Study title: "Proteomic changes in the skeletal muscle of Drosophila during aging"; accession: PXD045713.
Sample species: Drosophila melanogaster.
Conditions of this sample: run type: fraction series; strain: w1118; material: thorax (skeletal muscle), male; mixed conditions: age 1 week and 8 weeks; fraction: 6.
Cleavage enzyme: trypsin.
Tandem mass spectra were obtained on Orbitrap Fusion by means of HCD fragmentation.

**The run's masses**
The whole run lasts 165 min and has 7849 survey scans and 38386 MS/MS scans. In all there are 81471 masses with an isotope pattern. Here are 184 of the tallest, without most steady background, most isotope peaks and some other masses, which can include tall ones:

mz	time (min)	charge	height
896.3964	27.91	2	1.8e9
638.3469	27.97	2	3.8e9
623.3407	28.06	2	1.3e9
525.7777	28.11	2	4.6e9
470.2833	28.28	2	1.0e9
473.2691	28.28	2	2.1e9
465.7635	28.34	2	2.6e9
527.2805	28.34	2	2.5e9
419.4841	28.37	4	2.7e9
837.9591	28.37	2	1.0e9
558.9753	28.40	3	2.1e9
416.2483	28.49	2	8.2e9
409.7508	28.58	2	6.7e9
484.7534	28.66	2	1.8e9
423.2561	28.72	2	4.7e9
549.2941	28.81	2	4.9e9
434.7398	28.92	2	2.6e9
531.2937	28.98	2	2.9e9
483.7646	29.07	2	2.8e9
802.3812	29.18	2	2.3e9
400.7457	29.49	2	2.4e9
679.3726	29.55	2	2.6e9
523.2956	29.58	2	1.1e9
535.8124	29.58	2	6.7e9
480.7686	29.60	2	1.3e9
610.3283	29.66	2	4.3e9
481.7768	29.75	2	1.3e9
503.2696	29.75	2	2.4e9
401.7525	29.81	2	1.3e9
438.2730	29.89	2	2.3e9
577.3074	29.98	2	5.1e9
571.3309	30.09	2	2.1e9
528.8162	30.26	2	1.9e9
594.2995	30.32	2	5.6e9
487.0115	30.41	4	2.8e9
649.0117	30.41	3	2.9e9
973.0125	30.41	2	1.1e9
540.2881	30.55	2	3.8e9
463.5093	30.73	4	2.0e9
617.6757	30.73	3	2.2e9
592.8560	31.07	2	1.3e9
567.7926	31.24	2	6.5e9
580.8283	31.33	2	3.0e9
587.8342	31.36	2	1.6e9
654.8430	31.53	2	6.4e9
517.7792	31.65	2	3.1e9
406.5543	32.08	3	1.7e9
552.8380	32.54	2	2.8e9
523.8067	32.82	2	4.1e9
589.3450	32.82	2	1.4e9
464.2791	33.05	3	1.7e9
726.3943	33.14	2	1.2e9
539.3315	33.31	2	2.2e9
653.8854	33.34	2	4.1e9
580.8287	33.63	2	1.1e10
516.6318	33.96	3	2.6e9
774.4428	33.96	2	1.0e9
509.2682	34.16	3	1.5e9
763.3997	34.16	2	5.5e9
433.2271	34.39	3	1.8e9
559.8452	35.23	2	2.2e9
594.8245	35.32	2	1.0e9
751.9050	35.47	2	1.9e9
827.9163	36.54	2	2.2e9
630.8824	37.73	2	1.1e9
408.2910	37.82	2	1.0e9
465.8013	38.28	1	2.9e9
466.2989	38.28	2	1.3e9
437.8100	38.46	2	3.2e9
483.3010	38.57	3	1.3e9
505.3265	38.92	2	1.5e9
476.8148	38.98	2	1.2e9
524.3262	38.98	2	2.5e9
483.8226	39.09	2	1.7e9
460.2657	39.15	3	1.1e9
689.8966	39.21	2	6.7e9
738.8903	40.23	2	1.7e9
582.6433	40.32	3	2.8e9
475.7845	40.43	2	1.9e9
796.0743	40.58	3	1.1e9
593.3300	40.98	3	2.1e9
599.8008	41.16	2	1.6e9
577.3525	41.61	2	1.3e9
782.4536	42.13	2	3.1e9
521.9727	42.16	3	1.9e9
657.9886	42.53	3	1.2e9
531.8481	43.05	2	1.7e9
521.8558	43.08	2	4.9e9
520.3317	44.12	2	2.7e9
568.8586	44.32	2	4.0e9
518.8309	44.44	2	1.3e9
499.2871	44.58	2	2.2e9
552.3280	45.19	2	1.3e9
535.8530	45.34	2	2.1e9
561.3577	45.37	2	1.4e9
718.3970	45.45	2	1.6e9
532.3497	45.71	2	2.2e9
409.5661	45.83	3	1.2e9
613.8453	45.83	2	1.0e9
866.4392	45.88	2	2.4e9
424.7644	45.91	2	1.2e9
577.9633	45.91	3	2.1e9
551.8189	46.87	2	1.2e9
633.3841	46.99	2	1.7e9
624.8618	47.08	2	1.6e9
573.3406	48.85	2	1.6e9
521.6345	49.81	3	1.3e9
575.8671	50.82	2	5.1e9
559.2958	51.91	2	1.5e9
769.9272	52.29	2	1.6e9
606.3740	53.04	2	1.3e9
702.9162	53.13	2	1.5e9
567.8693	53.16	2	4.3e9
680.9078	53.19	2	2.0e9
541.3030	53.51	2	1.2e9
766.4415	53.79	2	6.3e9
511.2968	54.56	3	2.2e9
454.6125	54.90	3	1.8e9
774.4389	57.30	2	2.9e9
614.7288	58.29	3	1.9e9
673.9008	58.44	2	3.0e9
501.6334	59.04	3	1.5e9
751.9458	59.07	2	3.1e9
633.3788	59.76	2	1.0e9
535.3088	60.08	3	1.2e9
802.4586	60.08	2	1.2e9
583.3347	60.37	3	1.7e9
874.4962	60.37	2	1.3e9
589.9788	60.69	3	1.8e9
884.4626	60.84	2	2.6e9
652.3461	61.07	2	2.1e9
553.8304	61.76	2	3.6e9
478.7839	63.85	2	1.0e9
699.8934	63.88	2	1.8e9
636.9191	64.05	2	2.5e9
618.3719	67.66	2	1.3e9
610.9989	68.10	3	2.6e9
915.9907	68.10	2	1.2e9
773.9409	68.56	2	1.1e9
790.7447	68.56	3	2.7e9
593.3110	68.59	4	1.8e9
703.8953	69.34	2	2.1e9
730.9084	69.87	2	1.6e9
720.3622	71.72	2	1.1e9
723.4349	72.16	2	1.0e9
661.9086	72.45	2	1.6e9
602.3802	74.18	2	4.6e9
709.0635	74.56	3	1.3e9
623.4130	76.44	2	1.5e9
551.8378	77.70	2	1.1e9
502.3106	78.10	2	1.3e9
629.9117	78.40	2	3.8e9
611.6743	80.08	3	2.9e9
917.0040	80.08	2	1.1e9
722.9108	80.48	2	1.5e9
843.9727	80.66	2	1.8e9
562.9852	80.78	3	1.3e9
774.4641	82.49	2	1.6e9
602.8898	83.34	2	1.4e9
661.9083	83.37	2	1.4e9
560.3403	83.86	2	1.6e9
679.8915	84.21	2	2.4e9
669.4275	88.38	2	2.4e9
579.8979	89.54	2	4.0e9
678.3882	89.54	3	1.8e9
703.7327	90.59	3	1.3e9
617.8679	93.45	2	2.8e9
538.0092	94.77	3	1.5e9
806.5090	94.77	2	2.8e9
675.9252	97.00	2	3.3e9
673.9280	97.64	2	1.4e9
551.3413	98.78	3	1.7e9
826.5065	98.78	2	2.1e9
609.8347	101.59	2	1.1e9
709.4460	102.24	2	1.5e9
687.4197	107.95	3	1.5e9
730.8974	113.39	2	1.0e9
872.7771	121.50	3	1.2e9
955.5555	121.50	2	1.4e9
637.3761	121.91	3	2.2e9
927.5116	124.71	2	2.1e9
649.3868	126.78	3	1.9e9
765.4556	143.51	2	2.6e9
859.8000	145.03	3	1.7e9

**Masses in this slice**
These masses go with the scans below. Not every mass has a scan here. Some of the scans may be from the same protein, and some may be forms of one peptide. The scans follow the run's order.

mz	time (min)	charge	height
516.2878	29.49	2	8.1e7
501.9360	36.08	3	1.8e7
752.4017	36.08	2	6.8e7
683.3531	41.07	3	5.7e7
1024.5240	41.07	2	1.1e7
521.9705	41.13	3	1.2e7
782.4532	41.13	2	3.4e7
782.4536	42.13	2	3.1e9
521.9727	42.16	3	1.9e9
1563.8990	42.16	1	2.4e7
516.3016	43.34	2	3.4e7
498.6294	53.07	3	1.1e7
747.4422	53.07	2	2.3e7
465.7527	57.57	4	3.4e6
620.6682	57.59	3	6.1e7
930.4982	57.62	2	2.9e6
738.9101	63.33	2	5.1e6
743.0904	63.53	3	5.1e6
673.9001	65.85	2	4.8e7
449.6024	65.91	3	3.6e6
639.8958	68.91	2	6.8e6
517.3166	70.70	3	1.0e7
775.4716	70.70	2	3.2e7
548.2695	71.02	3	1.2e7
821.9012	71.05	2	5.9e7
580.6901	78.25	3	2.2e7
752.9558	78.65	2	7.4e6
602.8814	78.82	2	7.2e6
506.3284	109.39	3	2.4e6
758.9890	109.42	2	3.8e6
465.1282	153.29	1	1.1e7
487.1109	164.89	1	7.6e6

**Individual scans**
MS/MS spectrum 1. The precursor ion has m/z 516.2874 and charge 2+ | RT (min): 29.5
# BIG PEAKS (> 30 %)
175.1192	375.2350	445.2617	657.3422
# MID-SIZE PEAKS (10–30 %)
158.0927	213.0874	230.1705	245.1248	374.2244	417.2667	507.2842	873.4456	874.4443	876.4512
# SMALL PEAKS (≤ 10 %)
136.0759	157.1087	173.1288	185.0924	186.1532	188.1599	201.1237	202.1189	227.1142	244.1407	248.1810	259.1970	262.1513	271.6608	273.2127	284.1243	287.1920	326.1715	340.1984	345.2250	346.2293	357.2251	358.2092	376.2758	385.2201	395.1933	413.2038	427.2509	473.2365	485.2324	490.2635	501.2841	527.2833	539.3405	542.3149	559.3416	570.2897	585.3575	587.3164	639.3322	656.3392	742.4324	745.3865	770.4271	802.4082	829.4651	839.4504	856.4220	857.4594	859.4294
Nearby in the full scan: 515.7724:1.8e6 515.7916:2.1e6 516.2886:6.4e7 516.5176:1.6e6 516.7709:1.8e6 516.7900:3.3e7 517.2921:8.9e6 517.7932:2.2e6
Peptide call: [+229.1629]-GSAPDLSR
Confidence: 99%
From: CG7409 (Dmel\CG7409, Q9VSA9)
What each peak is:
157.1087,y1-H2O+
158.0927,y1-NH3+
173.1288,int. LS-CO
175.1192,y1+
185.0924,int. PD-CO
201.1237,int. LS
213.0874,int. PD
230.1705,intact tag
244.1407,y2-H2O+
245.1248,y2-NH3+
259.1970,a1+
262.1513,y2+
284.1243,int. APD
287.1920,b1+
326.1715,int. PDL
346.2293,a2+
357.2251,y3-H2O+
358.2092,y3-NH3+
374.2244,b2+
375.2350,y3+
413.2038,int. PDLS
417.2667,a3+
427.2509,b3-H2O+
445.2617,b3+
473.2365,y4-NH3+
490.2635,y4+
507.2842,p-H2O++
542.3149,b4+
570.2897,y5-NH3+
587.3164,y5+
639.3322,b5-H2O+
657.3422,b5+
742.4324,a6+
745.3865,y7+
770.4271,b6+
829.4651,a7+
839.4504,b7-H2O+
857.4594,b7+

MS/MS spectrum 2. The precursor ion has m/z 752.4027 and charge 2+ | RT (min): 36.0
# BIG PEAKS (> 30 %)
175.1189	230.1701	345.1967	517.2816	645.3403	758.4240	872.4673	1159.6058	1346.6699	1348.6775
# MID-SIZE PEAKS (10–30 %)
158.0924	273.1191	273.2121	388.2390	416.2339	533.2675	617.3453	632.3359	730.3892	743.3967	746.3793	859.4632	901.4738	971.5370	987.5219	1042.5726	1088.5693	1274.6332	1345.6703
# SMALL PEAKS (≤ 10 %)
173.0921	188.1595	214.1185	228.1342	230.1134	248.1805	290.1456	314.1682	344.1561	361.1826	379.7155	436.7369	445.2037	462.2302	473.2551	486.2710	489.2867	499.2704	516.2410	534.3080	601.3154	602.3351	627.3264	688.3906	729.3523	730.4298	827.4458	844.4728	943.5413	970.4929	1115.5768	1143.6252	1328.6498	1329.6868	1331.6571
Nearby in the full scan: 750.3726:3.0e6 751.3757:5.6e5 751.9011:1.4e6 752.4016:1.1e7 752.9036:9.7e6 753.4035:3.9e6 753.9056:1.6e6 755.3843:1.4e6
Peptide call: [+229.1629]-DATQLNVATADR
Confidence: 99%
From: Fasciclin-2 (Fas2, P34082)
What each peak is:
158.0924,y1-NH3+
173.0921,int. AT
175.1189,y1+
214.1185,int. NV
228.1342,int. LN
230.1134,int. TQ
230.1701,intact tag
273.1191,y2-NH3+
290.1456,y2+
344.1561,y3-NH3+
345.1967,b1+
361.1826,y3+
388.2390,a2+
416.2339,b2+
445.2037,y4-NH3+
462.2302,y4+
489.2867,a3+
499.2704,b3-H2O+
516.2410,y5-NH3+
517.2816,b3+
533.2675,y5+
617.3453,a4+
627.3264,b4-H2O+
632.3359,y6+
645.3403,b4+
729.3523,y7-NH3+
730.4298,a5+
743.3967,p-H2O++
746.3793,y7+
758.4240,b5+
844.4728,a6+
859.4632,y8+
872.4673,b6+
943.5413,a7+
970.4929,y9-NH3+
971.5370,b7+
987.5219,y9+
1042.5726,b8+
1088.5693,y10+
1143.6252,b9+
1159.6058,y11+
1329.6868,b11+

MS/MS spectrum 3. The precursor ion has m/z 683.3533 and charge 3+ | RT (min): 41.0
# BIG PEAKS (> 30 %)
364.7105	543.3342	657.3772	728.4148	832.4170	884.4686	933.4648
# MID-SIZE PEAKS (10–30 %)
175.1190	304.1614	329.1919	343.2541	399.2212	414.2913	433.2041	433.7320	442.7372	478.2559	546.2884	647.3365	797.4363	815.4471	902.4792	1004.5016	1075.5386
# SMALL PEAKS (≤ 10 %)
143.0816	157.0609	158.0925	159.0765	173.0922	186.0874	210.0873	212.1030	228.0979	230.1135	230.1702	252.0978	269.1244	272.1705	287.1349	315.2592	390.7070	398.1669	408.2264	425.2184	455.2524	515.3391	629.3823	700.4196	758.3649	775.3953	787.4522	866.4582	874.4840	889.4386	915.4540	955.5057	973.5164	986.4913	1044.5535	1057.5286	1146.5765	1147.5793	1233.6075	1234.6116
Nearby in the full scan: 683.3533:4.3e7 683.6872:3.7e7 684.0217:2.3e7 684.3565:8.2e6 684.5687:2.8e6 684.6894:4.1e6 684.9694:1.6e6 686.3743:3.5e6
Peptide call: [+229.1629]-LAENASSAAATGQTLEER
Confidence: 99%
From: LD40224p (Grx3, Q9VJZ6)
What each peak is:
143.0816,int. AA
158.0925,y1-NH3+
159.0765,int. AS
173.0922,int. AT
175.1190,y1+
186.0874,int. NA
212.1030,int. QT-H2O
230.1135,int. QT
230.1702,intact tag
287.1349,y2-NH3+
304.1614,y2+
315.2592,a1+
343.2541,b1+
414.2913,b2+
433.2041,y3+
515.3391,a3+
543.3342,b3+
546.2884,y4+
629.3823,a4+
647.3365,y5+
657.3772,b4+
700.4196,a5+
728.4148,b5+
758.3649,y6-NH3+
775.3953,y6+
787.4522,a6+
797.4363,b6-H2O+
815.4471,b6+
832.4170,y7+
874.4840,a7+
884.4686,b7-H2O+
902.4792,b7+
915.4540,y8-H2O+
933.4648,y8+
955.5057,b8-H2O+
973.5164,b8+
986.4913,y9-H2O+
1004.5016,y9+
1044.5535,b9+
1057.5286,y10-H2O+
1075.5386,y10+
1146.5765,y11+
1147.5793,y11+ isotope
1233.6075,y12+
1234.6116,y12+ isotope

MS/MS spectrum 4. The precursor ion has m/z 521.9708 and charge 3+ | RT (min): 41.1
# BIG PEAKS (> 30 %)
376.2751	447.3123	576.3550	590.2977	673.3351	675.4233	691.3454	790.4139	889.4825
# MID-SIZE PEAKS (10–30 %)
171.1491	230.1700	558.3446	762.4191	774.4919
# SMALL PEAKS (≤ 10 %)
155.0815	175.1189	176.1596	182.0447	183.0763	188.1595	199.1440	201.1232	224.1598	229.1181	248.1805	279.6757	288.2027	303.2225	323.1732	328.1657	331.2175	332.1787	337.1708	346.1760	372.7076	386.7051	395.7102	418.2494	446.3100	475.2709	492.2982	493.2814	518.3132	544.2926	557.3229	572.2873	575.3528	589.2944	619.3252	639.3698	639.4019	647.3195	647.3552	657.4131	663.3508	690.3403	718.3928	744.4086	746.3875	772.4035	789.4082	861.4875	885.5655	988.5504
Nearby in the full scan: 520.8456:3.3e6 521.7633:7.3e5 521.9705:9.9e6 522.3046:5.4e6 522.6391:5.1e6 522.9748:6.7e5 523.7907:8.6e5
Peptide call: [+229.1629]-TSGDTVVVEAK[+229.1629]
Confidence: 99%
From: CG7409 (Dmel\CG7409, Q9VSA9)
What each peak is:
171.1491,int. VV-CO
199.1440,int. VV
201.1232,int. TV
224.1598,y2++
229.1181,int. VE
230.1700,intact tag
279.6757,y3-H2O++
303.2225,a1+
331.2175,b1+
376.2751,y1+
418.2494,b2+
447.3123,y2+
475.2709,b3+
558.3446,y3-H2O+
572.2873,b4-H2O+
576.3550,y3+
590.2977,b4+
657.4131,y4-H2O+
663.3508,a5+
673.3351,b5-H2O+
675.4233,y4+
691.3454,b5+
762.4191,a6+
772.4035,b6-H2O+
774.4919,y5+
790.4139,b6+
861.4875,a7+
889.4825,b7+
988.5504,b8+

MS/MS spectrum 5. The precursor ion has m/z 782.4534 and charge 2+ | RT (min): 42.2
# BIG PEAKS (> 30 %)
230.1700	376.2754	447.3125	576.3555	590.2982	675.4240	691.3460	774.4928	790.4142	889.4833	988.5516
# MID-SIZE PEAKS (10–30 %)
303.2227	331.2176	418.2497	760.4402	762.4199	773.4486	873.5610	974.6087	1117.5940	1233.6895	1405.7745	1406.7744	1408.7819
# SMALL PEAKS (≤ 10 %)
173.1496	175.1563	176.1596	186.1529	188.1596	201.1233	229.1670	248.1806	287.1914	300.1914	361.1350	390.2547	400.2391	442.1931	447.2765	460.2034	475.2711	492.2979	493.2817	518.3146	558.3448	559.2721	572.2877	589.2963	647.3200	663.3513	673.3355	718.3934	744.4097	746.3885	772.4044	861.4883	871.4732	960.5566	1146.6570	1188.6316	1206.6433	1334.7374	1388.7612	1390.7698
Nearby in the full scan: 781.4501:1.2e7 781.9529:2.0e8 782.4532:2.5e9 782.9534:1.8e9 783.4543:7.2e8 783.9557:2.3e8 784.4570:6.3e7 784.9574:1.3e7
Same neutral mass as scan 4, in a different charge state. Recurring here: that scan's b6+, b7+, b8+, y1+, y2+, y3+, y4+ and y5+.
Peptide call: [+229.1629]-TSGDTVVVEAK[+229.1629]
Confidence: 99%
From: CG7409 (Dmel\CG7409, Q9VSA9)
What each peak is:
201.1233,int. TV
230.1700,intact tag
300.1914,int. TVV
303.2227,a1+
331.2176,b1+
361.1350,int. SGDT
376.2754,y1+
390.2547,a2+
400.2391,b2-H2O+
418.2497,b2+
447.2765,a3+
447.3125,y2+
475.2711,b3+
558.3448,y3-H2O+
572.2877,b4-H2O+
576.3555,y3+
590.2982,b4+
663.3513,a5+
673.3355,b5-H2O+
675.4240,y4+
691.3460,b5+
762.4199,a6+
772.4044,b6-H2O+
773.4486,p-H2O++
774.4928,y5+
790.4142,b6+
861.4883,a7+
871.4732,b7-H2O+
873.5610,y6+
889.4833,b7+
960.5566,a8+
974.6087,y7+
988.5516,b8+
1117.5940,b9+
1146.6570,y9+
1188.6316,b10+
1233.6895,y10+

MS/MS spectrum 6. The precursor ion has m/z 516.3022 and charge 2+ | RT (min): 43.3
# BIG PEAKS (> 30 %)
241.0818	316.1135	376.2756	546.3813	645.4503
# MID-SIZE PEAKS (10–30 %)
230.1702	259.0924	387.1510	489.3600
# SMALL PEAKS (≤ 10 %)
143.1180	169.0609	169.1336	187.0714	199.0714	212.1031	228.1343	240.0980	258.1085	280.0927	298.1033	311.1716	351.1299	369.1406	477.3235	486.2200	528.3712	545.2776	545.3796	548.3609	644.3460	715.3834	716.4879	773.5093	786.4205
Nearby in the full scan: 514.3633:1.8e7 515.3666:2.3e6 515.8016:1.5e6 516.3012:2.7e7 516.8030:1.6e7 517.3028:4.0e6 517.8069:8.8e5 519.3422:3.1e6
Peptide call: [+42.0106]-SEGAVGLK[+229.1629]
Confidence: 99%
From: Uncharacterized protein, isoform B (CG5822, M9PCM2)
What each peak is:
169.0609,int. EG-H2O
187.0714,int. EG
228.1343,int. GAV
230.1702,intact tag
240.0980,int. EGA-H2O
241.0818,b2-H2O+
258.1085,int. EGA
259.0924,b2+
298.1033,b3-H2O+
316.1135,b3+
369.1406,b4-H2O+
376.2756,y1+
387.1510,b4+
486.2200,b5+
489.3600,y2+
528.3712,y3-H2O+
546.3813,y3+
645.4503,y4+
716.4879,y5+
773.5093,y6+

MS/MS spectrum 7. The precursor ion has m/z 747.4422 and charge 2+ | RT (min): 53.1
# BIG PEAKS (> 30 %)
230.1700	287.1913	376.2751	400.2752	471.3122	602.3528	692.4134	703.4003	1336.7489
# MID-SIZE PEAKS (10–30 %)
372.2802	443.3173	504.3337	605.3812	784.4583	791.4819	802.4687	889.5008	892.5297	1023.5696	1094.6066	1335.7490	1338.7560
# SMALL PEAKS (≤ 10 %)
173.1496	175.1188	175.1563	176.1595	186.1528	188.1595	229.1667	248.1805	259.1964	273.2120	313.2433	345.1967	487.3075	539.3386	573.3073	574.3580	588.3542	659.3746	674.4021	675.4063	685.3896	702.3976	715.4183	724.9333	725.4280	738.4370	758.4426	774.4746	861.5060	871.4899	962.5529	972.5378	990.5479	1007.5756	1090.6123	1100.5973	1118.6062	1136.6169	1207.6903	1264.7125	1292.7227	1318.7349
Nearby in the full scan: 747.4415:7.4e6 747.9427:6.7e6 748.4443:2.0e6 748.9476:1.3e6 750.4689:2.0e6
Peptide call: [+229.1629]-GLAMTVSTQK[+229.1629]
Confidence: 99%
From: GH12395p (CG17837, Q95SN8)
What each peak is:
230.1700,intact tag
259.1964,a1+
287.1913,b1+
372.2802,a2+
376.2751,y1+
400.2752,b2+
443.3173,a3+
471.3122,b3+
487.3075,y2-NH3+
504.3337,y2+
574.3580,a4+
588.3542,y3-NH3+
602.3528,b4+
605.3812,y3+
674.4021,y4-H2O+
675.4063,a5+
685.3896,b5-H2O+
692.4134,y4+
703.4003,b5+
738.4370,p-H2O++
774.4746,a6+
784.4583,b6-H2O+
791.4819,y5+
802.4687,b6+
861.5060,a7+
871.4899,b7-H2O+
889.5008,b7+
892.5297,y6+
962.5529,a8+
972.5378,b8-H2O+
990.5479,b8+
1023.5696,y7+
1090.6123,a9+
1094.6066,y8+
1100.5973,b9-H2O+
1118.6062,b9+
1207.6903,y9+

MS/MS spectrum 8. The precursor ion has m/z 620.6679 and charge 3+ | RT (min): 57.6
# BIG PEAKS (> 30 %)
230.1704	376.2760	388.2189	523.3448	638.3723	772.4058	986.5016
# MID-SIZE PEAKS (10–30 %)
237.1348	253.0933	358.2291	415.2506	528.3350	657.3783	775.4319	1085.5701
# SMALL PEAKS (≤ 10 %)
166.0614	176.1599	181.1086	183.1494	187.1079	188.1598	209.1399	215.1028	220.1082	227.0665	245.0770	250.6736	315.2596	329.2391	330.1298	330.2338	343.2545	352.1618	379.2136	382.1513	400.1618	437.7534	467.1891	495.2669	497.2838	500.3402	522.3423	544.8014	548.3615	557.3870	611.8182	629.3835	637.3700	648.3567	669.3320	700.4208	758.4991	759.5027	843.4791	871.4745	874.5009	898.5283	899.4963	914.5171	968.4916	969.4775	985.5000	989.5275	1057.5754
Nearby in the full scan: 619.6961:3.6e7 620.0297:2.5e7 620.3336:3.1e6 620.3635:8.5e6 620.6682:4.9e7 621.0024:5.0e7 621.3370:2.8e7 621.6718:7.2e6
Peptide call: [+229.1629]-QGIEDVDVHDFK[+229.1629]
Confidence: 99%
From: Bleomycin hydrolase (Dmel\CG1440, X2JEJ0)
What each peak is:
187.1079,int. DV-CO
209.1399,int. VH-CO
215.1028,int. DV
227.0665,int. ED-H2O
230.1704,intact tag
237.1348,int. VH
245.0770,int. ED
253.0933,int. HD
330.1298,int. DVD
330.2338,a1+
352.1618,int. DVH
358.2291,b1+
376.2760,y1+
379.2136,y4-H2O++
388.2189,y4++
400.1618,int. HDF
415.2506,b2+
437.7534,y5++
467.1891,int. DVHD
495.2669,y6++
500.3402,a3+
523.3448,y2+
528.3350,b3+
544.8014,y7++
611.8182,b9++
629.3835,a4+
638.3723,y3+
657.3783,b4+
669.3320,b10++
772.4058,b5+
775.4319,y4+
843.4791,a6+
871.4745,b6+
874.5009,y5+
968.4916,b7-H2O+
969.4775,b7-NH3+
986.5016,b7+
989.5275,y6+
1057.5754,a8+
1085.5701,b8+

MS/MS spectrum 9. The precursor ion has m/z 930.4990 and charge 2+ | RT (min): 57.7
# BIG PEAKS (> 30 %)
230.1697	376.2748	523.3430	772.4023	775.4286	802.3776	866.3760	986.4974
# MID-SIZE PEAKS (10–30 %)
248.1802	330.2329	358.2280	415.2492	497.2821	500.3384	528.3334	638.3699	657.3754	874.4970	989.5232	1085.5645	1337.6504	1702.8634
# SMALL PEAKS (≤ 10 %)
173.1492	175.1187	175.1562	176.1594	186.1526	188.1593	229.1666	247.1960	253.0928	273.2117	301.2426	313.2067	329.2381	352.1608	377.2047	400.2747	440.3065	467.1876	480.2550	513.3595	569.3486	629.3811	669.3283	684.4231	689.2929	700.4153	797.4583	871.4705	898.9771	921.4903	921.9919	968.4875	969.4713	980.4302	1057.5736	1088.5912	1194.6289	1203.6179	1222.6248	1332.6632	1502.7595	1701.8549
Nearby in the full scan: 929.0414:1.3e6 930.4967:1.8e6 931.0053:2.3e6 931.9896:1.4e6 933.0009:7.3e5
Same neutral mass as scan 8, at another charge and at about the same time. The peaks in common include that scan's b8+, b10++, y1+, y2+, y3+, y4+, y5+ and y6+.
Peptide call: [+229.1629]-QGIEDVDVHDFK[+229.1629]
Confidence: 99%
From: Bleomycin hydrolase (Dmel\CG1440, X2JEJ0)
What each peak is:
230.1697,intact tag
253.0928,int. HD
330.2329,a1+
352.1608,int. DVH
358.2280,b1+
376.2748,y1+
415.2492,b2+
467.1876,int. DVHD
500.3384,a3+
523.3430,y2+
528.3334,b3+
629.3811,a4+
638.3699,y3+
657.3754,b4+
669.3283,b10++
772.4023,b5+
775.4286,y4+
871.4705,b6+
874.4970,y5+
921.4903,p-H2O++
921.9919,p-NH3++
968.4875,b7-H2O+
969.4713,b7-NH3+
986.4974,b7+
989.5232,y6+
1057.5736,a8+
1085.5645,b8+
1088.5912,y7+
1194.6289,a9+
1203.6179,y8+
1222.6248,b9+
1332.6632,y9+
1337.6504,b10+
1502.7595,y11+

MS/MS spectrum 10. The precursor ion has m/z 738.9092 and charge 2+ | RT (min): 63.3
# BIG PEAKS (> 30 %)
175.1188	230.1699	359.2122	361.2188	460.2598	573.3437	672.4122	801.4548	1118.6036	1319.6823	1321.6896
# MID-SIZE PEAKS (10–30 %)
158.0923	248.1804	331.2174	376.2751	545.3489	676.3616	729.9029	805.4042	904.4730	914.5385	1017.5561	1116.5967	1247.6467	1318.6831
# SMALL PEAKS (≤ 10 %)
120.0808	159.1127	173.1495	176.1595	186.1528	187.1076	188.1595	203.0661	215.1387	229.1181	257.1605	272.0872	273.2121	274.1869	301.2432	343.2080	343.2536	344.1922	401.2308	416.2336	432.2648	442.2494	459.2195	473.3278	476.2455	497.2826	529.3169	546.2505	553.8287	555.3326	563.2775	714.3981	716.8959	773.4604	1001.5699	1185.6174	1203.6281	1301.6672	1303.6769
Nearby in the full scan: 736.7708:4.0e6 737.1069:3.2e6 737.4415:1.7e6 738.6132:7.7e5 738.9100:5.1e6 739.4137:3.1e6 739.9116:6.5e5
Peptide call: [+229.1629]-ETIVEISDSVR
Confidence: 99%
From: GH23275p (Dmel\CG2246, Q9VA53)
What each peak is:
158.0923,y1-NH3+
159.1127,int. SV-CO
175.1188,y1+
187.1076,int. SV
203.0661,int. SD
215.1387,int. TI
229.1181,int. VE
230.1699,intact tag
257.1605,y2-NH3+
274.1869,y2+
331.2174,a1+
343.2080,y3-H2O+
344.1922,y3-NH3+
359.2122,b1+
361.2188,y3+
432.2648,a2+
442.2494,b2-H2O+
459.2195,y4-NH3+
460.2598,b2+
476.2455,y4+
545.3489,a3+
546.2505,y5-NH3+
555.3326,b3-H2O+
563.2775,y5+
573.3437,b3+
672.4122,b4+
676.3616,y6+
729.9029,p-H2O++
773.4604,a5+
801.4548,b5+
805.4042,y7+
904.4730,y8+
914.5385,b6+
1001.5699,b7+
1017.5561,y9+
1116.5967,b8+
1118.6036,y10+
1185.6174,b9-H2O+
1203.6281,b9+

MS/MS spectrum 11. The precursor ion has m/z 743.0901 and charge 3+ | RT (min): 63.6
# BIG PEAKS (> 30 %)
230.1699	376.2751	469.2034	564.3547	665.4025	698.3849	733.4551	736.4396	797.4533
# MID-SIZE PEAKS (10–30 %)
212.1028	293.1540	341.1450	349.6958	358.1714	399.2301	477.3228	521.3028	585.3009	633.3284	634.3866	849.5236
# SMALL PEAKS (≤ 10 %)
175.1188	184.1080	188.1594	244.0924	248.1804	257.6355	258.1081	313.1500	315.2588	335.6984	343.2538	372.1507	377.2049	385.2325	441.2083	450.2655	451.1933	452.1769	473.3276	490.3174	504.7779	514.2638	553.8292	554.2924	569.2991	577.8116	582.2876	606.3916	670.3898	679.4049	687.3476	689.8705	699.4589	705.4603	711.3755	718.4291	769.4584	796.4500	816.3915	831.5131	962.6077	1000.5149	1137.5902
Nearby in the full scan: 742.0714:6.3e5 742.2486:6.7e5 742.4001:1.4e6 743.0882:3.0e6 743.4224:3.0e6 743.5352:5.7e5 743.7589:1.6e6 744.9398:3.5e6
Peptide call: [+229.1629]-M[+15.9949]HALVPNEQLLATSTK[+229.1629]
Confidence: 99%
From: Transmembrane GTPase Marf (Marf, Q7YU24)
What each peak is:
184.1080,int. PN-CO
212.1028,int. PN
230.1699,intact tag
244.0924,int. NE
257.6355,b2++
258.1081,int. EQ
293.1540,b3++
341.1450,int. PNE
349.6958,b4++
372.1507,int. NEQ
376.2751,y1+
377.2049,b1+
399.2301,b5++
450.2655,b2-CH4SO+
469.2034,int. PNEQ
477.3228,y2+
504.7779,b7++
514.2638,b2+
521.3028,b3-CH4SO+
564.3547,y3+
569.2991,b8++
582.2876,int. PNEQL
585.3009,b3+
633.3284,b9++
634.3866,b4-CH4SO+
665.4025,y4+
670.3898,a4+
689.8705,b10++
698.3849,b4+
718.4291,y5-H2O+
733.4551,b5-CH4SO+
736.4396,y5+
769.4584,a5+
797.4533,b5+
831.5131,y6-H2O+
849.5236,y6+
962.6077,y7+
1137.5902,b8+

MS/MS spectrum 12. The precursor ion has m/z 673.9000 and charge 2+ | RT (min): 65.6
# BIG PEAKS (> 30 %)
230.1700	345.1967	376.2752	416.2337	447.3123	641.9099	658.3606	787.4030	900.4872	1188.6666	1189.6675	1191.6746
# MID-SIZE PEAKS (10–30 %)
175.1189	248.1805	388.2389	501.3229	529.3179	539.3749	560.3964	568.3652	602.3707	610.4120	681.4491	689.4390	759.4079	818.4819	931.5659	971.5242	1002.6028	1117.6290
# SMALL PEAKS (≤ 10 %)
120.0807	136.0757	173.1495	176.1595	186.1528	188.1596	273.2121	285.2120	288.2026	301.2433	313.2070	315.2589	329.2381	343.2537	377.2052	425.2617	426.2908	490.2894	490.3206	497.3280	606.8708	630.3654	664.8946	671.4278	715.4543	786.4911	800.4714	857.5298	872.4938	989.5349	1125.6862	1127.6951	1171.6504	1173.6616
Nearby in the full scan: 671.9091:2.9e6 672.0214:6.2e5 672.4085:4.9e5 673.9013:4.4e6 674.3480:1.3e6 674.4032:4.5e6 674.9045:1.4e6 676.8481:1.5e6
Peptide call: [+229.1629]-DALEELAK[+229.1629]
Confidence: 99%
From: LD40224p (Grx3, Q9VJZ6)
What each peak is:
230.1700,intact tag
345.1967,b1+
376.2752,y1+
388.2389,a2+
416.2337,b2+
447.3123,y2+
501.3229,a3+
529.3179,b3+
560.3964,y3+
630.3654,a4+
658.3606,b4+
664.8946,p-H2O++
671.4278,y4-H2O+
689.4390,y4+
759.4079,a5+
787.4030,b5+
800.4714,y5-H2O+
818.4819,y5+
872.4938,a6+
900.4872,b6+
931.5659,y6+
971.5242,b7+
1002.6028,y7+

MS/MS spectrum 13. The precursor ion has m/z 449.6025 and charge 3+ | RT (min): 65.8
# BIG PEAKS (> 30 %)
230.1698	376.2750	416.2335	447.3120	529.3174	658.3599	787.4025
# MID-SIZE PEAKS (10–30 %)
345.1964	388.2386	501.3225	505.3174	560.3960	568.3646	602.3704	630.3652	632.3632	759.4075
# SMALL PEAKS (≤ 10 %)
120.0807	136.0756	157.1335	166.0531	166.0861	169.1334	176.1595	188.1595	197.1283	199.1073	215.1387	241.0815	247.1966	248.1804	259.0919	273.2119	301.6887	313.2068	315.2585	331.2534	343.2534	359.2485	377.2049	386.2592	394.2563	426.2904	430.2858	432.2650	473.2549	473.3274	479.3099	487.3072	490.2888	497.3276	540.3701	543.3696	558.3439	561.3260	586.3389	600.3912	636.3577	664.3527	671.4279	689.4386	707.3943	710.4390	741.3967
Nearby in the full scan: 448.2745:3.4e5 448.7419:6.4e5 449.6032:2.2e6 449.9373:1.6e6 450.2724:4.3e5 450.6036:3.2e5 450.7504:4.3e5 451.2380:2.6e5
The same neutral mass as scan 12, in a different charge state and at about the same time. Recurring here: scan 12's b2+, b3+, b4+, b5+, y1+, y2+, y3+ and y4+.
Peptide call: [+229.1629]-DALEELAK[+229.1629]
Confidence: 99%
From: LD40224p (Grx3, Q9VJZ6)
What each peak is:
230.1698,intact tag
241.0815,int. EE-H2O
259.0919,int. EE
345.1964,b1+
359.2485,y1-NH3+
376.2750,y1+
388.2386,a2+
416.2335,b2+
430.2858,y2-NH3+
447.3120,y2+
501.3225,a3+
529.3174,b3+
543.3696,y3-NH3+
560.3960,y3+
630.3652,a4+
658.3599,b4+
671.4279,y4-H2O+
689.4386,y4+
759.4075,a5+
787.4025,b5+

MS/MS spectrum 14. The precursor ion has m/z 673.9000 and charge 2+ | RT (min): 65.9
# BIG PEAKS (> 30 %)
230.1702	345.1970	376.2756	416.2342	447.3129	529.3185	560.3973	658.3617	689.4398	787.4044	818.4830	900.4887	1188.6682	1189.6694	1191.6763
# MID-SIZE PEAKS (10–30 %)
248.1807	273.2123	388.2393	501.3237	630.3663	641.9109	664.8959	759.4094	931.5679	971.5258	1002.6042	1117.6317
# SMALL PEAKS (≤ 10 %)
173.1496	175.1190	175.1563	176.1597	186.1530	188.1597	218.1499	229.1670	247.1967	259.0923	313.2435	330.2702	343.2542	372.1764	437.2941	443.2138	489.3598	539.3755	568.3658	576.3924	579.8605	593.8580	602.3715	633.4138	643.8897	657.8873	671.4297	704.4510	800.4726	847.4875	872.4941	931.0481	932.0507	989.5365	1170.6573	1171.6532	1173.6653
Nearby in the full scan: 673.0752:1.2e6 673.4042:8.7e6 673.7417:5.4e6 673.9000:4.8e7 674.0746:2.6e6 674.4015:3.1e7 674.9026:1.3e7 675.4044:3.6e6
The same precursor as scan 12 and at about the same time. Recurring here: scan 12's b7+, y1+, y2+, y3+, y4+, y5+, y6+ and y7+.
Peptide call: [+229.1629]-DALEELAK[+229.1629]
Confidence: 99%
From: LD40224p (Grx3, Q9VJZ6)
What each peak is:
230.1702,intact tag
259.0923,int. EE
345.1970,b1+
372.1764,int. LEE
376.2756,y1+
388.2393,a2+
416.2342,b2+
443.2138,int. ALEE
447.3129,y2+
501.3237,a3+
529.3185,b3+
560.3973,y3+
630.3663,a4+
658.3617,b4+
664.8959,p-H2O++
671.4297,y4-H2O+
689.4398,y4+
759.4094,a5+
787.4044,b5+
800.4726,y5-H2O+
818.4830,y5+
872.4941,a6+
900.4887,b6+
931.5679,y6+
971.5258,b7+
1002.6042,y7+

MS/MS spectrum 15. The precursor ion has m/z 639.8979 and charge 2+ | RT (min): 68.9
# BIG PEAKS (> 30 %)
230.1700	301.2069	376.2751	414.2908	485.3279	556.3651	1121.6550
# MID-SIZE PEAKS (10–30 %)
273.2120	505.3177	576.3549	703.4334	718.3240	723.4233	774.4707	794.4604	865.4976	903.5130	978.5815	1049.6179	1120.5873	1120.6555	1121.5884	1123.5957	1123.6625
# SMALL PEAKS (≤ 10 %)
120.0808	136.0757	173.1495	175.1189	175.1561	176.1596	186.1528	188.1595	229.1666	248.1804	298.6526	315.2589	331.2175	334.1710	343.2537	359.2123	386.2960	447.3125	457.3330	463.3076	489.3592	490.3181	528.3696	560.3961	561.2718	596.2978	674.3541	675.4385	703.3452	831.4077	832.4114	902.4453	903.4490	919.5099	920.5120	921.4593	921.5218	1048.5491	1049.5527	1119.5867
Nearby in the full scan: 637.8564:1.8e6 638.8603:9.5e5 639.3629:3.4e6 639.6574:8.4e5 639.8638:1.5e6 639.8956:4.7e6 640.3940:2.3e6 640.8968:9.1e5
Peptide call: [+229.1629]-ALAAFAEK[+229.1629]
Confidence: 90%
From: FI03275p (CG32164-RA, B5RIL6)
What each peak is:
120.0808,imm(F)
230.1700,intact tag
273.2120,a1+
301.2069,b1+
376.2751,y1+
386.2960,a2+
414.2908,b2+
457.3330,a3+
485.3279,b3+
505.3177,y2+
528.3696,a4+
556.3651,b4+
576.3549,y3+
675.4385,a5+
703.4334,b5+
723.4233,y4+
774.4707,b6+
794.4604,y5+
865.4976,y6+
903.5130,b7+
978.5815,y7+

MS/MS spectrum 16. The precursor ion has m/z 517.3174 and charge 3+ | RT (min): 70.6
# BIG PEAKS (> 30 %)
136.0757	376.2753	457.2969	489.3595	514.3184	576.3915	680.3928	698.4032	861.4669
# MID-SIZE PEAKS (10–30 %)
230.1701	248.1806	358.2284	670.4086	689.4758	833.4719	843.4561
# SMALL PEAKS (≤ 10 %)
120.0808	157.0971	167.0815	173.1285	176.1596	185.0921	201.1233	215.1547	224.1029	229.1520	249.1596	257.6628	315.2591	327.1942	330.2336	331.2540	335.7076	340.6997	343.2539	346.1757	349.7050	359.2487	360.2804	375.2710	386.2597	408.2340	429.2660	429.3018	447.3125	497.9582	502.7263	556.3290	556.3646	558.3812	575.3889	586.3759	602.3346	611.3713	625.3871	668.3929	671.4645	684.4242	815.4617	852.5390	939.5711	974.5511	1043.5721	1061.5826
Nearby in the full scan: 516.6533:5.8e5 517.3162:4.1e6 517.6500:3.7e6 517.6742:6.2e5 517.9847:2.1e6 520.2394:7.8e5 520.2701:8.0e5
Peptide call: [+229.1629]-QVGPSYLSIK[+229.1629]
Confidence: 99%
From: CG7409 (Dmel\CG7409, Q9VSA9)
What each peak is:
136.0757,imm(Y)
157.0971,int. VG
167.0815,int. PS-H2O
173.1285,int. LS-CO
185.0921,int. PS
201.1233,int. LS
230.1701,intact tag
330.2336,a1+
358.2284,b1+
359.2487,y1-NH3+
376.2753,y1+
429.3018,a2+
457.2969,b2+
489.3595,y2+
514.3184,b3+
558.3812,y3-H2O+
576.3915,y3+
611.3713,b4+
670.4086,a5+
671.4645,y4-H2O+
680.3928,b5-H2O+
689.4758,y4+
698.4032,b5+
833.4719,a6+
843.4561,b6-H2O+
852.5390,y5+
861.4669,b6+
939.5711,y6+
974.5511,b7+
1043.5721,b8-H2O+
1061.5826,b8+

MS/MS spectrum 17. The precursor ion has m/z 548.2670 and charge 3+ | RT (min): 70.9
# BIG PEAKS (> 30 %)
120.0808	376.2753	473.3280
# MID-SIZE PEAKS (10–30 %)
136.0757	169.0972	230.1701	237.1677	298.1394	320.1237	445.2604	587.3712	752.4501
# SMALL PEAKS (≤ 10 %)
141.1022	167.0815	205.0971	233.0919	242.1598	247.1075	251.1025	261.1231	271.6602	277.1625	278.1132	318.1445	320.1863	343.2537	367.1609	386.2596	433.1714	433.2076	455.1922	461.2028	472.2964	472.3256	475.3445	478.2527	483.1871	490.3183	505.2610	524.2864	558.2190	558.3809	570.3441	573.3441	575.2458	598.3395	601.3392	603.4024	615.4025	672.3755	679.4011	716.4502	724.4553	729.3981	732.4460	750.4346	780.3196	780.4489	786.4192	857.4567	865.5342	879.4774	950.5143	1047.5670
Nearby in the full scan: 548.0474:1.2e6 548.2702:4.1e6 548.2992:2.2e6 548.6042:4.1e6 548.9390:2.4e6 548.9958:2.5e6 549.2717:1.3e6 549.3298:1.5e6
Peptide call: [+42.0106]-AFGDYPAEYNPK[+229.1629]
Confidence: 90%
From: Putative ATP synthase subunit f, mitochondrial (ATPsynF, Q9W141)
What each peak is:
120.0808,imm(F)
136.0757,imm(Y)
141.1022,int. PA-CO
169.0972,int. PA
205.0971,int. FG
230.1701,intact tag
237.1677,y2++
261.1231,b2+
278.1132,int. YN
298.1394,int. PAE
318.1445,b3+
320.1237,int. FGD
376.2753,y1+
433.1714,b4+
461.2028,int. YPAE
473.3280,y2+
483.1871,int. FGDY
524.2864,y7++
570.3441,y3-NH3+
575.2458,int. PAEYN
587.3712,y3+
750.4346,y4+
879.4774,y5+
950.5143,y6+
1047.5670,y7+
Probable second peptide in the scan: [+229.1629]-SQPPLLTGM[+15.9949]VK[+229.1629]/3 at m/z 549.00, with b2+ 445.2604, y2+ 475.3445, y4+ 679.4011, b5+ 752.4501, y5+ 780.4489, b6+ 865.5342

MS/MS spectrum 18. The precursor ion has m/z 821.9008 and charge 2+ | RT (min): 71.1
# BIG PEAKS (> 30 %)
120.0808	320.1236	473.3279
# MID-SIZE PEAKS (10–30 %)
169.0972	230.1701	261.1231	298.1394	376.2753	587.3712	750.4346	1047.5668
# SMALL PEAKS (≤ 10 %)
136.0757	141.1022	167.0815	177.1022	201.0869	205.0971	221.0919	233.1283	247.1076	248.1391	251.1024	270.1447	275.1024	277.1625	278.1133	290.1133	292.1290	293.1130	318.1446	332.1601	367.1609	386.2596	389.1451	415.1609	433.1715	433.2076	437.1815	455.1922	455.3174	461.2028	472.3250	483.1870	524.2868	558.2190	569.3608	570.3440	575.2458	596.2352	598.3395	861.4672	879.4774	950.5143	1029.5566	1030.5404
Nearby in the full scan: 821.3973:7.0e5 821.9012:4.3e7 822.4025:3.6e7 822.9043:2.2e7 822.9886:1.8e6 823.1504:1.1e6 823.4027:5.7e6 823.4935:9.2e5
The same neutral mass as scan 17, in a different charge state and at about the same time. Recurring here: scan 17's y1+, y2+, y3+, y4+, y5+, y6+, y7+ and y7++.
Peptide call: [+42.0106]-AFGDYPAEYNPK[+229.1629]
Confidence: 99%
From: Putative ATP synthase subunit f, mitochondrial (ATPsynF, Q9W141)
What each peak is:
120.0808,imm(F)
136.0757,imm(Y)
141.1022,int. PA-CO
169.0972,int. PA
177.1022,int. FG-CO
201.0869,int. AE
205.0971,int. FG
230.1701,intact tag
233.1283,a2+
261.1231,b2+
275.1024,int. EY-H2O
278.1133,int. YN
293.1130,int. EY
298.1394,int. PAE
318.1446,b3+
320.1236,int. FGD
332.1601,int. YPA
376.2753,y1+
415.1609,b4-H2O+
433.1715,b4+
455.3174,y2-H2O+
461.2028,int. YPAE
473.3279,y2+
483.1870,int. FGDY
524.2868,y7++
569.3608,y3-H2O+
570.3440,y3-NH3+
575.2458,int. PAEYN
587.3712,y3+
596.2352,b5+
750.4346,y4+
861.4672,y5-H2O+
879.4774,y5+
950.5143,y6+
1029.5566,y7-H2O+
1030.5404,y7-NH3+
1047.5668,y7+

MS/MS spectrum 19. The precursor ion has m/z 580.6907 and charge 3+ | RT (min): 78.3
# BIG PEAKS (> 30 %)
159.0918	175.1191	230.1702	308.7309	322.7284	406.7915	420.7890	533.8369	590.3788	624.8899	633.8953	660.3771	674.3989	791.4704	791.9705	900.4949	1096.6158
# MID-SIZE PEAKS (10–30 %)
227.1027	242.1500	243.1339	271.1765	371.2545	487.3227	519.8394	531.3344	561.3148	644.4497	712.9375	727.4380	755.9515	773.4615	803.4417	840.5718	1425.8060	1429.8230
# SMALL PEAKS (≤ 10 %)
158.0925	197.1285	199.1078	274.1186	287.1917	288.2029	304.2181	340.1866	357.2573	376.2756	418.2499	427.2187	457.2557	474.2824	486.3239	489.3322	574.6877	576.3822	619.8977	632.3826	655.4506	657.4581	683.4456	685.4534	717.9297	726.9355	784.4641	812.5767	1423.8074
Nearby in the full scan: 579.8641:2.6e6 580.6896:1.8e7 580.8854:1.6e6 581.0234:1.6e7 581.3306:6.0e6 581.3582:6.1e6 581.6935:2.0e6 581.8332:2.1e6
Peptide call: [+229.1629]-GK[+229.1629]PVPEISWIR
Confidence: 99%
From: Fasciclin-2 (Fas2, P34082)
What each peak is:
158.0925,y1-NH3+
159.0918,imm(W)
175.1191,y1+
197.1285,int. PV
199.1078,int. PE-CO
227.1027,int. PE
230.1702,intact tag
243.1339,int. EI
271.1765,y2-NH3+
274.1186,int. SW
287.1917,b1+
288.2029,y2+
322.7284,b2++
340.1866,int. PEI
371.2545,b3++
420.7890,b4++
427.2187,int. PEIS
457.2557,y3-NH3+
474.2824,y3+
533.8369,b6++
561.3148,y4+
574.6877,p-H2O+++
590.3788,b7++
624.8899,b8-H2O++
633.8953,b8++
644.4497,b2+
674.3989,y5+
717.9297,b9-H2O++
726.9355,b9++
727.4380,y10++
803.4417,y6+
812.5767,a4+
840.5718,b4+
900.4949,y7+
1096.6158,y9+

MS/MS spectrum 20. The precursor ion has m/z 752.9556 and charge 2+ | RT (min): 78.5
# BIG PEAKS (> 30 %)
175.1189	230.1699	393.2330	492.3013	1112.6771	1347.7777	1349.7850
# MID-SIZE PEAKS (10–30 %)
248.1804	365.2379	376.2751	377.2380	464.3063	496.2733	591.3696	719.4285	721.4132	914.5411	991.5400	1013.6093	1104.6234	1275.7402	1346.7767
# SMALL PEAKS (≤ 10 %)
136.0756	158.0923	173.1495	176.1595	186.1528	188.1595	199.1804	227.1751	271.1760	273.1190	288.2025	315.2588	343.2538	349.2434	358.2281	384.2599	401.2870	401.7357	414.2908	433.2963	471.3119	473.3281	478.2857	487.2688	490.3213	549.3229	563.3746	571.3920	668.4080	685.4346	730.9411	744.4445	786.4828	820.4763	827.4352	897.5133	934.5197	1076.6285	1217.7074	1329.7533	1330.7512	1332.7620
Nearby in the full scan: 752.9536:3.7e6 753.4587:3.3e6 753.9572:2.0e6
Peptide call: [+229.1629]-YVVQTNGLLIR
Confidence: 99%
From: Fasciclin-2 (Fas2, P34082)
What each peak is:
136.0756,imm(Y)
158.0923,y1-NH3+
175.1189,y1+
199.1804,int. LL-CO
227.1751,int. LL
230.1699,intact tag
271.1760,y2-NH3+
273.1190,int. TNG
288.2025,y2+
365.2379,a1+
384.2599,y3-NH3+
393.2330,b1+
401.2870,y3+
464.3063,a2+
492.3013,b2+
563.3746,a3+
571.3920,y5+
591.3696,b3+
668.4080,y6-NH3+
685.4346,y6+
719.4285,b4+
744.4445,p-NH3++
786.4828,y7+
820.4763,b5+
897.5133,y8-NH3+
914.5411,y8+
934.5197,b6+
991.5400,b7+
1013.6093,y9+
1076.6285,a8+
1104.6234,b8+
1112.6771,y10+
1217.7074,b9+

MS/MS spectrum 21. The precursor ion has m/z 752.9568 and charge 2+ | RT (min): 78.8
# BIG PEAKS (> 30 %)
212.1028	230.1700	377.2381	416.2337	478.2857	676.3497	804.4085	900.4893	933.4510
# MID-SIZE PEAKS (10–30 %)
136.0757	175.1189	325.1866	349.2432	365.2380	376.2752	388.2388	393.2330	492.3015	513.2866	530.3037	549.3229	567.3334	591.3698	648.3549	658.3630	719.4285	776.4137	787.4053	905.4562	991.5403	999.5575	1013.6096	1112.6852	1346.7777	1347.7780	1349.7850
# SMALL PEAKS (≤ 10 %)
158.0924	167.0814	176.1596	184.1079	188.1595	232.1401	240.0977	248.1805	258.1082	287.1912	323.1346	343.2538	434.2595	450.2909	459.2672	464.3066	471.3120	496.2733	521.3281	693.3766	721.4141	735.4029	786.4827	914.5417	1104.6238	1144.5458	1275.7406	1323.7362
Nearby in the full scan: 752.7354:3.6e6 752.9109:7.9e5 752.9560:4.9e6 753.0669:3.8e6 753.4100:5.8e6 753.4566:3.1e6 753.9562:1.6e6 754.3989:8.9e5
Same precursor as scan 20 and at about the same time. The peaks in common include that scan's b4+, b7+, b8+, y1+, y7+, y8+, y9+ and y10+.
Peptide call: [+229.1629]-YVVQTNGLLIR
Confidence: 99%
From: Fasciclin-2 (Fas2, P34082)
What each peak is:
136.0757,imm(Y)
158.0924,y1-NH3+
175.1189,y1+
230.1700,intact tag
365.2380,a1+
393.2330,b1+
464.3066,a2+
492.3015,b2+
591.3698,b3+
719.4285,b4+
786.4827,y7+
914.5417,y8+
991.5403,b7+
1013.6096,y9+
1104.6238,b8+
1112.6852,y10+
Probable second peptide in the scan: [+229.1629]-GEPYQEPNLVLEQANLGR/3 at m/z 752.73, with y2+ 232.1401, b2+ 416.2337, y4+ 459.2672, b3+ 513.2866, y5+ 530.3037, y6+ 658.3630, b4+ 676.3497, y7+ 787.4053, b5+ 804.4085, y8+ 900.4893, b6+ 933.4510, y9+ 999.5575, b8+ 1144.5458, y12+ 1323.7362

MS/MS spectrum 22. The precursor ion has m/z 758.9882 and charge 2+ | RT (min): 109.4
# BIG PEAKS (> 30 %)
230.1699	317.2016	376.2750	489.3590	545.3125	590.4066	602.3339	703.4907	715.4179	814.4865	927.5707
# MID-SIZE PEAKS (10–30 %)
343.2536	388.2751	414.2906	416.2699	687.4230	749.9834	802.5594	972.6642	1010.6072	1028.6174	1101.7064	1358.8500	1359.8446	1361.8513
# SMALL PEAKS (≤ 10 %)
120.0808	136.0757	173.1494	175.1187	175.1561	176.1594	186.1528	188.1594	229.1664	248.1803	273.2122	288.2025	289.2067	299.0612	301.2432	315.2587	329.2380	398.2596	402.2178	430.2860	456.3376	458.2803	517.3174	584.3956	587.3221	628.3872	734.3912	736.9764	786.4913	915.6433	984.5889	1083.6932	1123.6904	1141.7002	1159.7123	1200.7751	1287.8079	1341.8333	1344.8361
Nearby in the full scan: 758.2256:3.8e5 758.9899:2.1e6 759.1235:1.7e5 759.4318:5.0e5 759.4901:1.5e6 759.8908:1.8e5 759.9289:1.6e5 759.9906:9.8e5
Peptide call: [+229.1629]-SVEGLVLTLK[+229.1629]
Confidence: 99%
From: Protein tweety homolog (Motor, A0A0S0X7W8)
What each peak is:
230.1699,intact tag
289.2067,a1+
317.2016,b1+
376.2750,y1+
388.2751,a2+
398.2596,b2-H2O+
416.2699,b2+
489.3590,y2+
517.3174,a3+
545.3125,b3+
590.4066,y3+
602.3339,b4+
687.4230,a5+
703.4907,y4+
715.4179,b5+
749.9834,p-H2O++
786.4913,a6+
802.5594,y5+
814.4865,b6+
915.6433,y6+
927.5707,b7+
972.6642,y7+
1010.6072,b8-H2O+
1028.6174,b8+
1083.6932,y8-H2O+
1101.7064,y8+
1123.6904,b9-H2O+
1141.7002,b9+
1200.7751,y9+

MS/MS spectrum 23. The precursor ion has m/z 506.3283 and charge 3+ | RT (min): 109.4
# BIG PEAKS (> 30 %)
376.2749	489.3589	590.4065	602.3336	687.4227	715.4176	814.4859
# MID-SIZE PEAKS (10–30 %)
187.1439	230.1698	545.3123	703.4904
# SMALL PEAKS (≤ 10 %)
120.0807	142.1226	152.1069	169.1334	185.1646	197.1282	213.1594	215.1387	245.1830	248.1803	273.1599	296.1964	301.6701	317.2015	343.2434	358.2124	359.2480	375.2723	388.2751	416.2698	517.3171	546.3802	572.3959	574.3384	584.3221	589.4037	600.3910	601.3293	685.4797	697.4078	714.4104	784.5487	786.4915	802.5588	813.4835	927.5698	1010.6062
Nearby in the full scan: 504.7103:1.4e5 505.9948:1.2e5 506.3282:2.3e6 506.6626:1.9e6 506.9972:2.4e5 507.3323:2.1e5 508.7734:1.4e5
The same neutral mass as scan 22, in a different charge state and at about the same time. The peaks in common include that scan's b5+, b6+, b7+, y1+, y2+, y3+, y4+ and y5+.
Peptide call: [+229.1629]-SVEGLVLTLK[+229.1629]
Confidence: 99%
From: Protein tweety homolog (Motor, A0A0S0X7W8)
What each peak is:
185.1646,int. LV-CO
187.1439,int. LT-CO
197.1282,int. LT-H2O
213.1594,int. LV
215.1387,int. LT
230.1698,intact tag
245.1830,y2++
317.2015,b1+
343.2434,y4-H2O++
359.2480,y1-NH3+
376.2749,y1+
388.2751,a2+
416.2698,b2+
489.3589,y2+
517.3171,a3+
545.3123,b3+
572.3959,y3-H2O+
574.3384,a4+
584.3221,b4-H2O+
590.4065,y3+
602.3336,b4+
685.4797,y4-H2O+
687.4227,a5+
697.4078,b5-H2O+
703.4904,y4+
715.4176,b5+
784.5487,y5-H2O+
786.4915,a6+
802.5588,y5+
814.4859,b6+
927.5698,b7+
1010.6062,b8-H2O+

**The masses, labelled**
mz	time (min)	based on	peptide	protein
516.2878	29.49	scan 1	[+229.1629]-GSAPDLSR	CG7409 (Q9VSA9)
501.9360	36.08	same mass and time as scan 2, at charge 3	[+229.1629]-DATQLNVATADR	Fas2
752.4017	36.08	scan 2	[+229.1629]-DATQLNVATADR	Fas2
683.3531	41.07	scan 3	[+229.1629]-LAENASSAAATGQTLEER	Grx3
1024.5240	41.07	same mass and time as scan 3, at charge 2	[+229.1629]-LAENASSAAATGQTLEER	Grx3
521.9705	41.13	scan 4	[+229.1629]-TSGDTVVVEAK[+229.1629]	CG7409 (Q9VSA9)
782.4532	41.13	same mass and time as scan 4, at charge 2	[+229.1629]-TSGDTVVVEAK[+229.1629]	CG7409 (Q9VSA9)
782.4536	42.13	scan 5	[+229.1629]-TSGDTVVVEAK[+229.1629]	CG7409 (Q9VSA9)
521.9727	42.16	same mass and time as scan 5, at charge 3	[+229.1629]-TSGDTVVVEAK[+229.1629]	CG7409 (Q9VSA9)
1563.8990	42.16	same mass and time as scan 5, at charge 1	[+229.1629]-TSGDTVVVEAK[+229.1629]	CG7409 (Q9VSA9)
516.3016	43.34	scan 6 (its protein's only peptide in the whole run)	[+42.0106]-SEGAVGLK[+229.1629]	Uncharacterized protein, isoform B (M9PCM2) (rests on one peptide)
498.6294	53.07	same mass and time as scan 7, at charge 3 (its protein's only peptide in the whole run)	[+229.1629]-GLAMTVSTQK[+229.1629]	GH12395p (Q95SN8) (rests on one peptide)
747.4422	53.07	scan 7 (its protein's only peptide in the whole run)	[+229.1629]-GLAMTVSTQK[+229.1629]	GH12395p (Q95SN8) (rests on one peptide)
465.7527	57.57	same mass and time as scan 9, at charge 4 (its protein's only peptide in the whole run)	[+229.1629]-QGIEDVDVHDFK[+229.1629]	Bleomycin hydrolase (X2JEJ0) (rests on one peptide)
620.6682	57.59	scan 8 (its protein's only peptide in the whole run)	[+229.1629]-QGIEDVDVHDFK[+229.1629]	Bleomycin hydrolase (X2JEJ0) (rests on one peptide)
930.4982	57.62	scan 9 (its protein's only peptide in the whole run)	[+229.1629]-QGIEDVDVHDFK[+229.1629]	Bleomycin hydrolase (X2JEJ0) (rests on one peptide)
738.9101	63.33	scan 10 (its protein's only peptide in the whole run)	[+229.1629]-ETIVEISDSVR	GH23275p (Q9VA53) (rests on one peptide)
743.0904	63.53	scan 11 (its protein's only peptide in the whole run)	[+229.1629]-M[+15.9949]HALVPNEQLLATSTK[+229.1629]	Marf (rests on one peptide)
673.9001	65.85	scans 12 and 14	[+229.1629]-DALEELAK[+229.1629]	Grx3
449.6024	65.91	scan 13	[+229.1629]-DALEELAK[+229.1629]	Grx3
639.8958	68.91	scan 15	[+229.1629]-ALAAFAEK[+229.1629]	FI03275p (B5RIL6)
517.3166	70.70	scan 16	[+229.1629]-QVGPSYLSIK[+229.1629]	CG7409 (Q9VSA9)
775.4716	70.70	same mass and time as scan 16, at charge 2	[+229.1629]-QVGPSYLSIK[+229.1629]	CG7409 (Q9VSA9)
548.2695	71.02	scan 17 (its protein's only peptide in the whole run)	[+42.0106]-AFGDYPAEYNPK[+229.1629]	ATPsynF (rests on one peptide)
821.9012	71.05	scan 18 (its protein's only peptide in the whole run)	[+42.0106]-AFGDYPAEYNPK[+229.1629]	ATPsynF (rests on one peptide)
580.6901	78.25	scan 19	[+229.1629]-GK[+229.1629]PVPEISWIR	Fas2
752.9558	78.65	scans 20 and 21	[+229.1629]-YVVQTNGLLIR	Fas2
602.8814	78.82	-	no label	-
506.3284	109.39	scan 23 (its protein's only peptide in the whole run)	[+229.1629]-SVEGLVLTLK[+229.1629]	Motor (rests on one peptide)
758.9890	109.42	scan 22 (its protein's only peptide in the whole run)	[+229.1629]-SVEGLVLTLK[+229.1629]	Motor (rests on one peptide)
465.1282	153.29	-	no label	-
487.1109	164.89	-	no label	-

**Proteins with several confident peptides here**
- Scans 1, 4, 5 and 16: 3 peptides of CG7409 (Dmel\CG7409, Q9VSA9). These scans cover residues 43-50, 76-86 and 144-153 of its 154 residues.
- Scans 2, 19, 20 and 21: 3 peptides of Fasciclin-2 (Fas2, P34082). These scans cover residues 185-195 and 255-277 of its 873 residues.
- Scans 3, 12, 13 and 14: 2 peptides of LD40224p (Grx3, Q9VJZ6). These scans cover residues 39-46 and 104-121 of its 216 residues.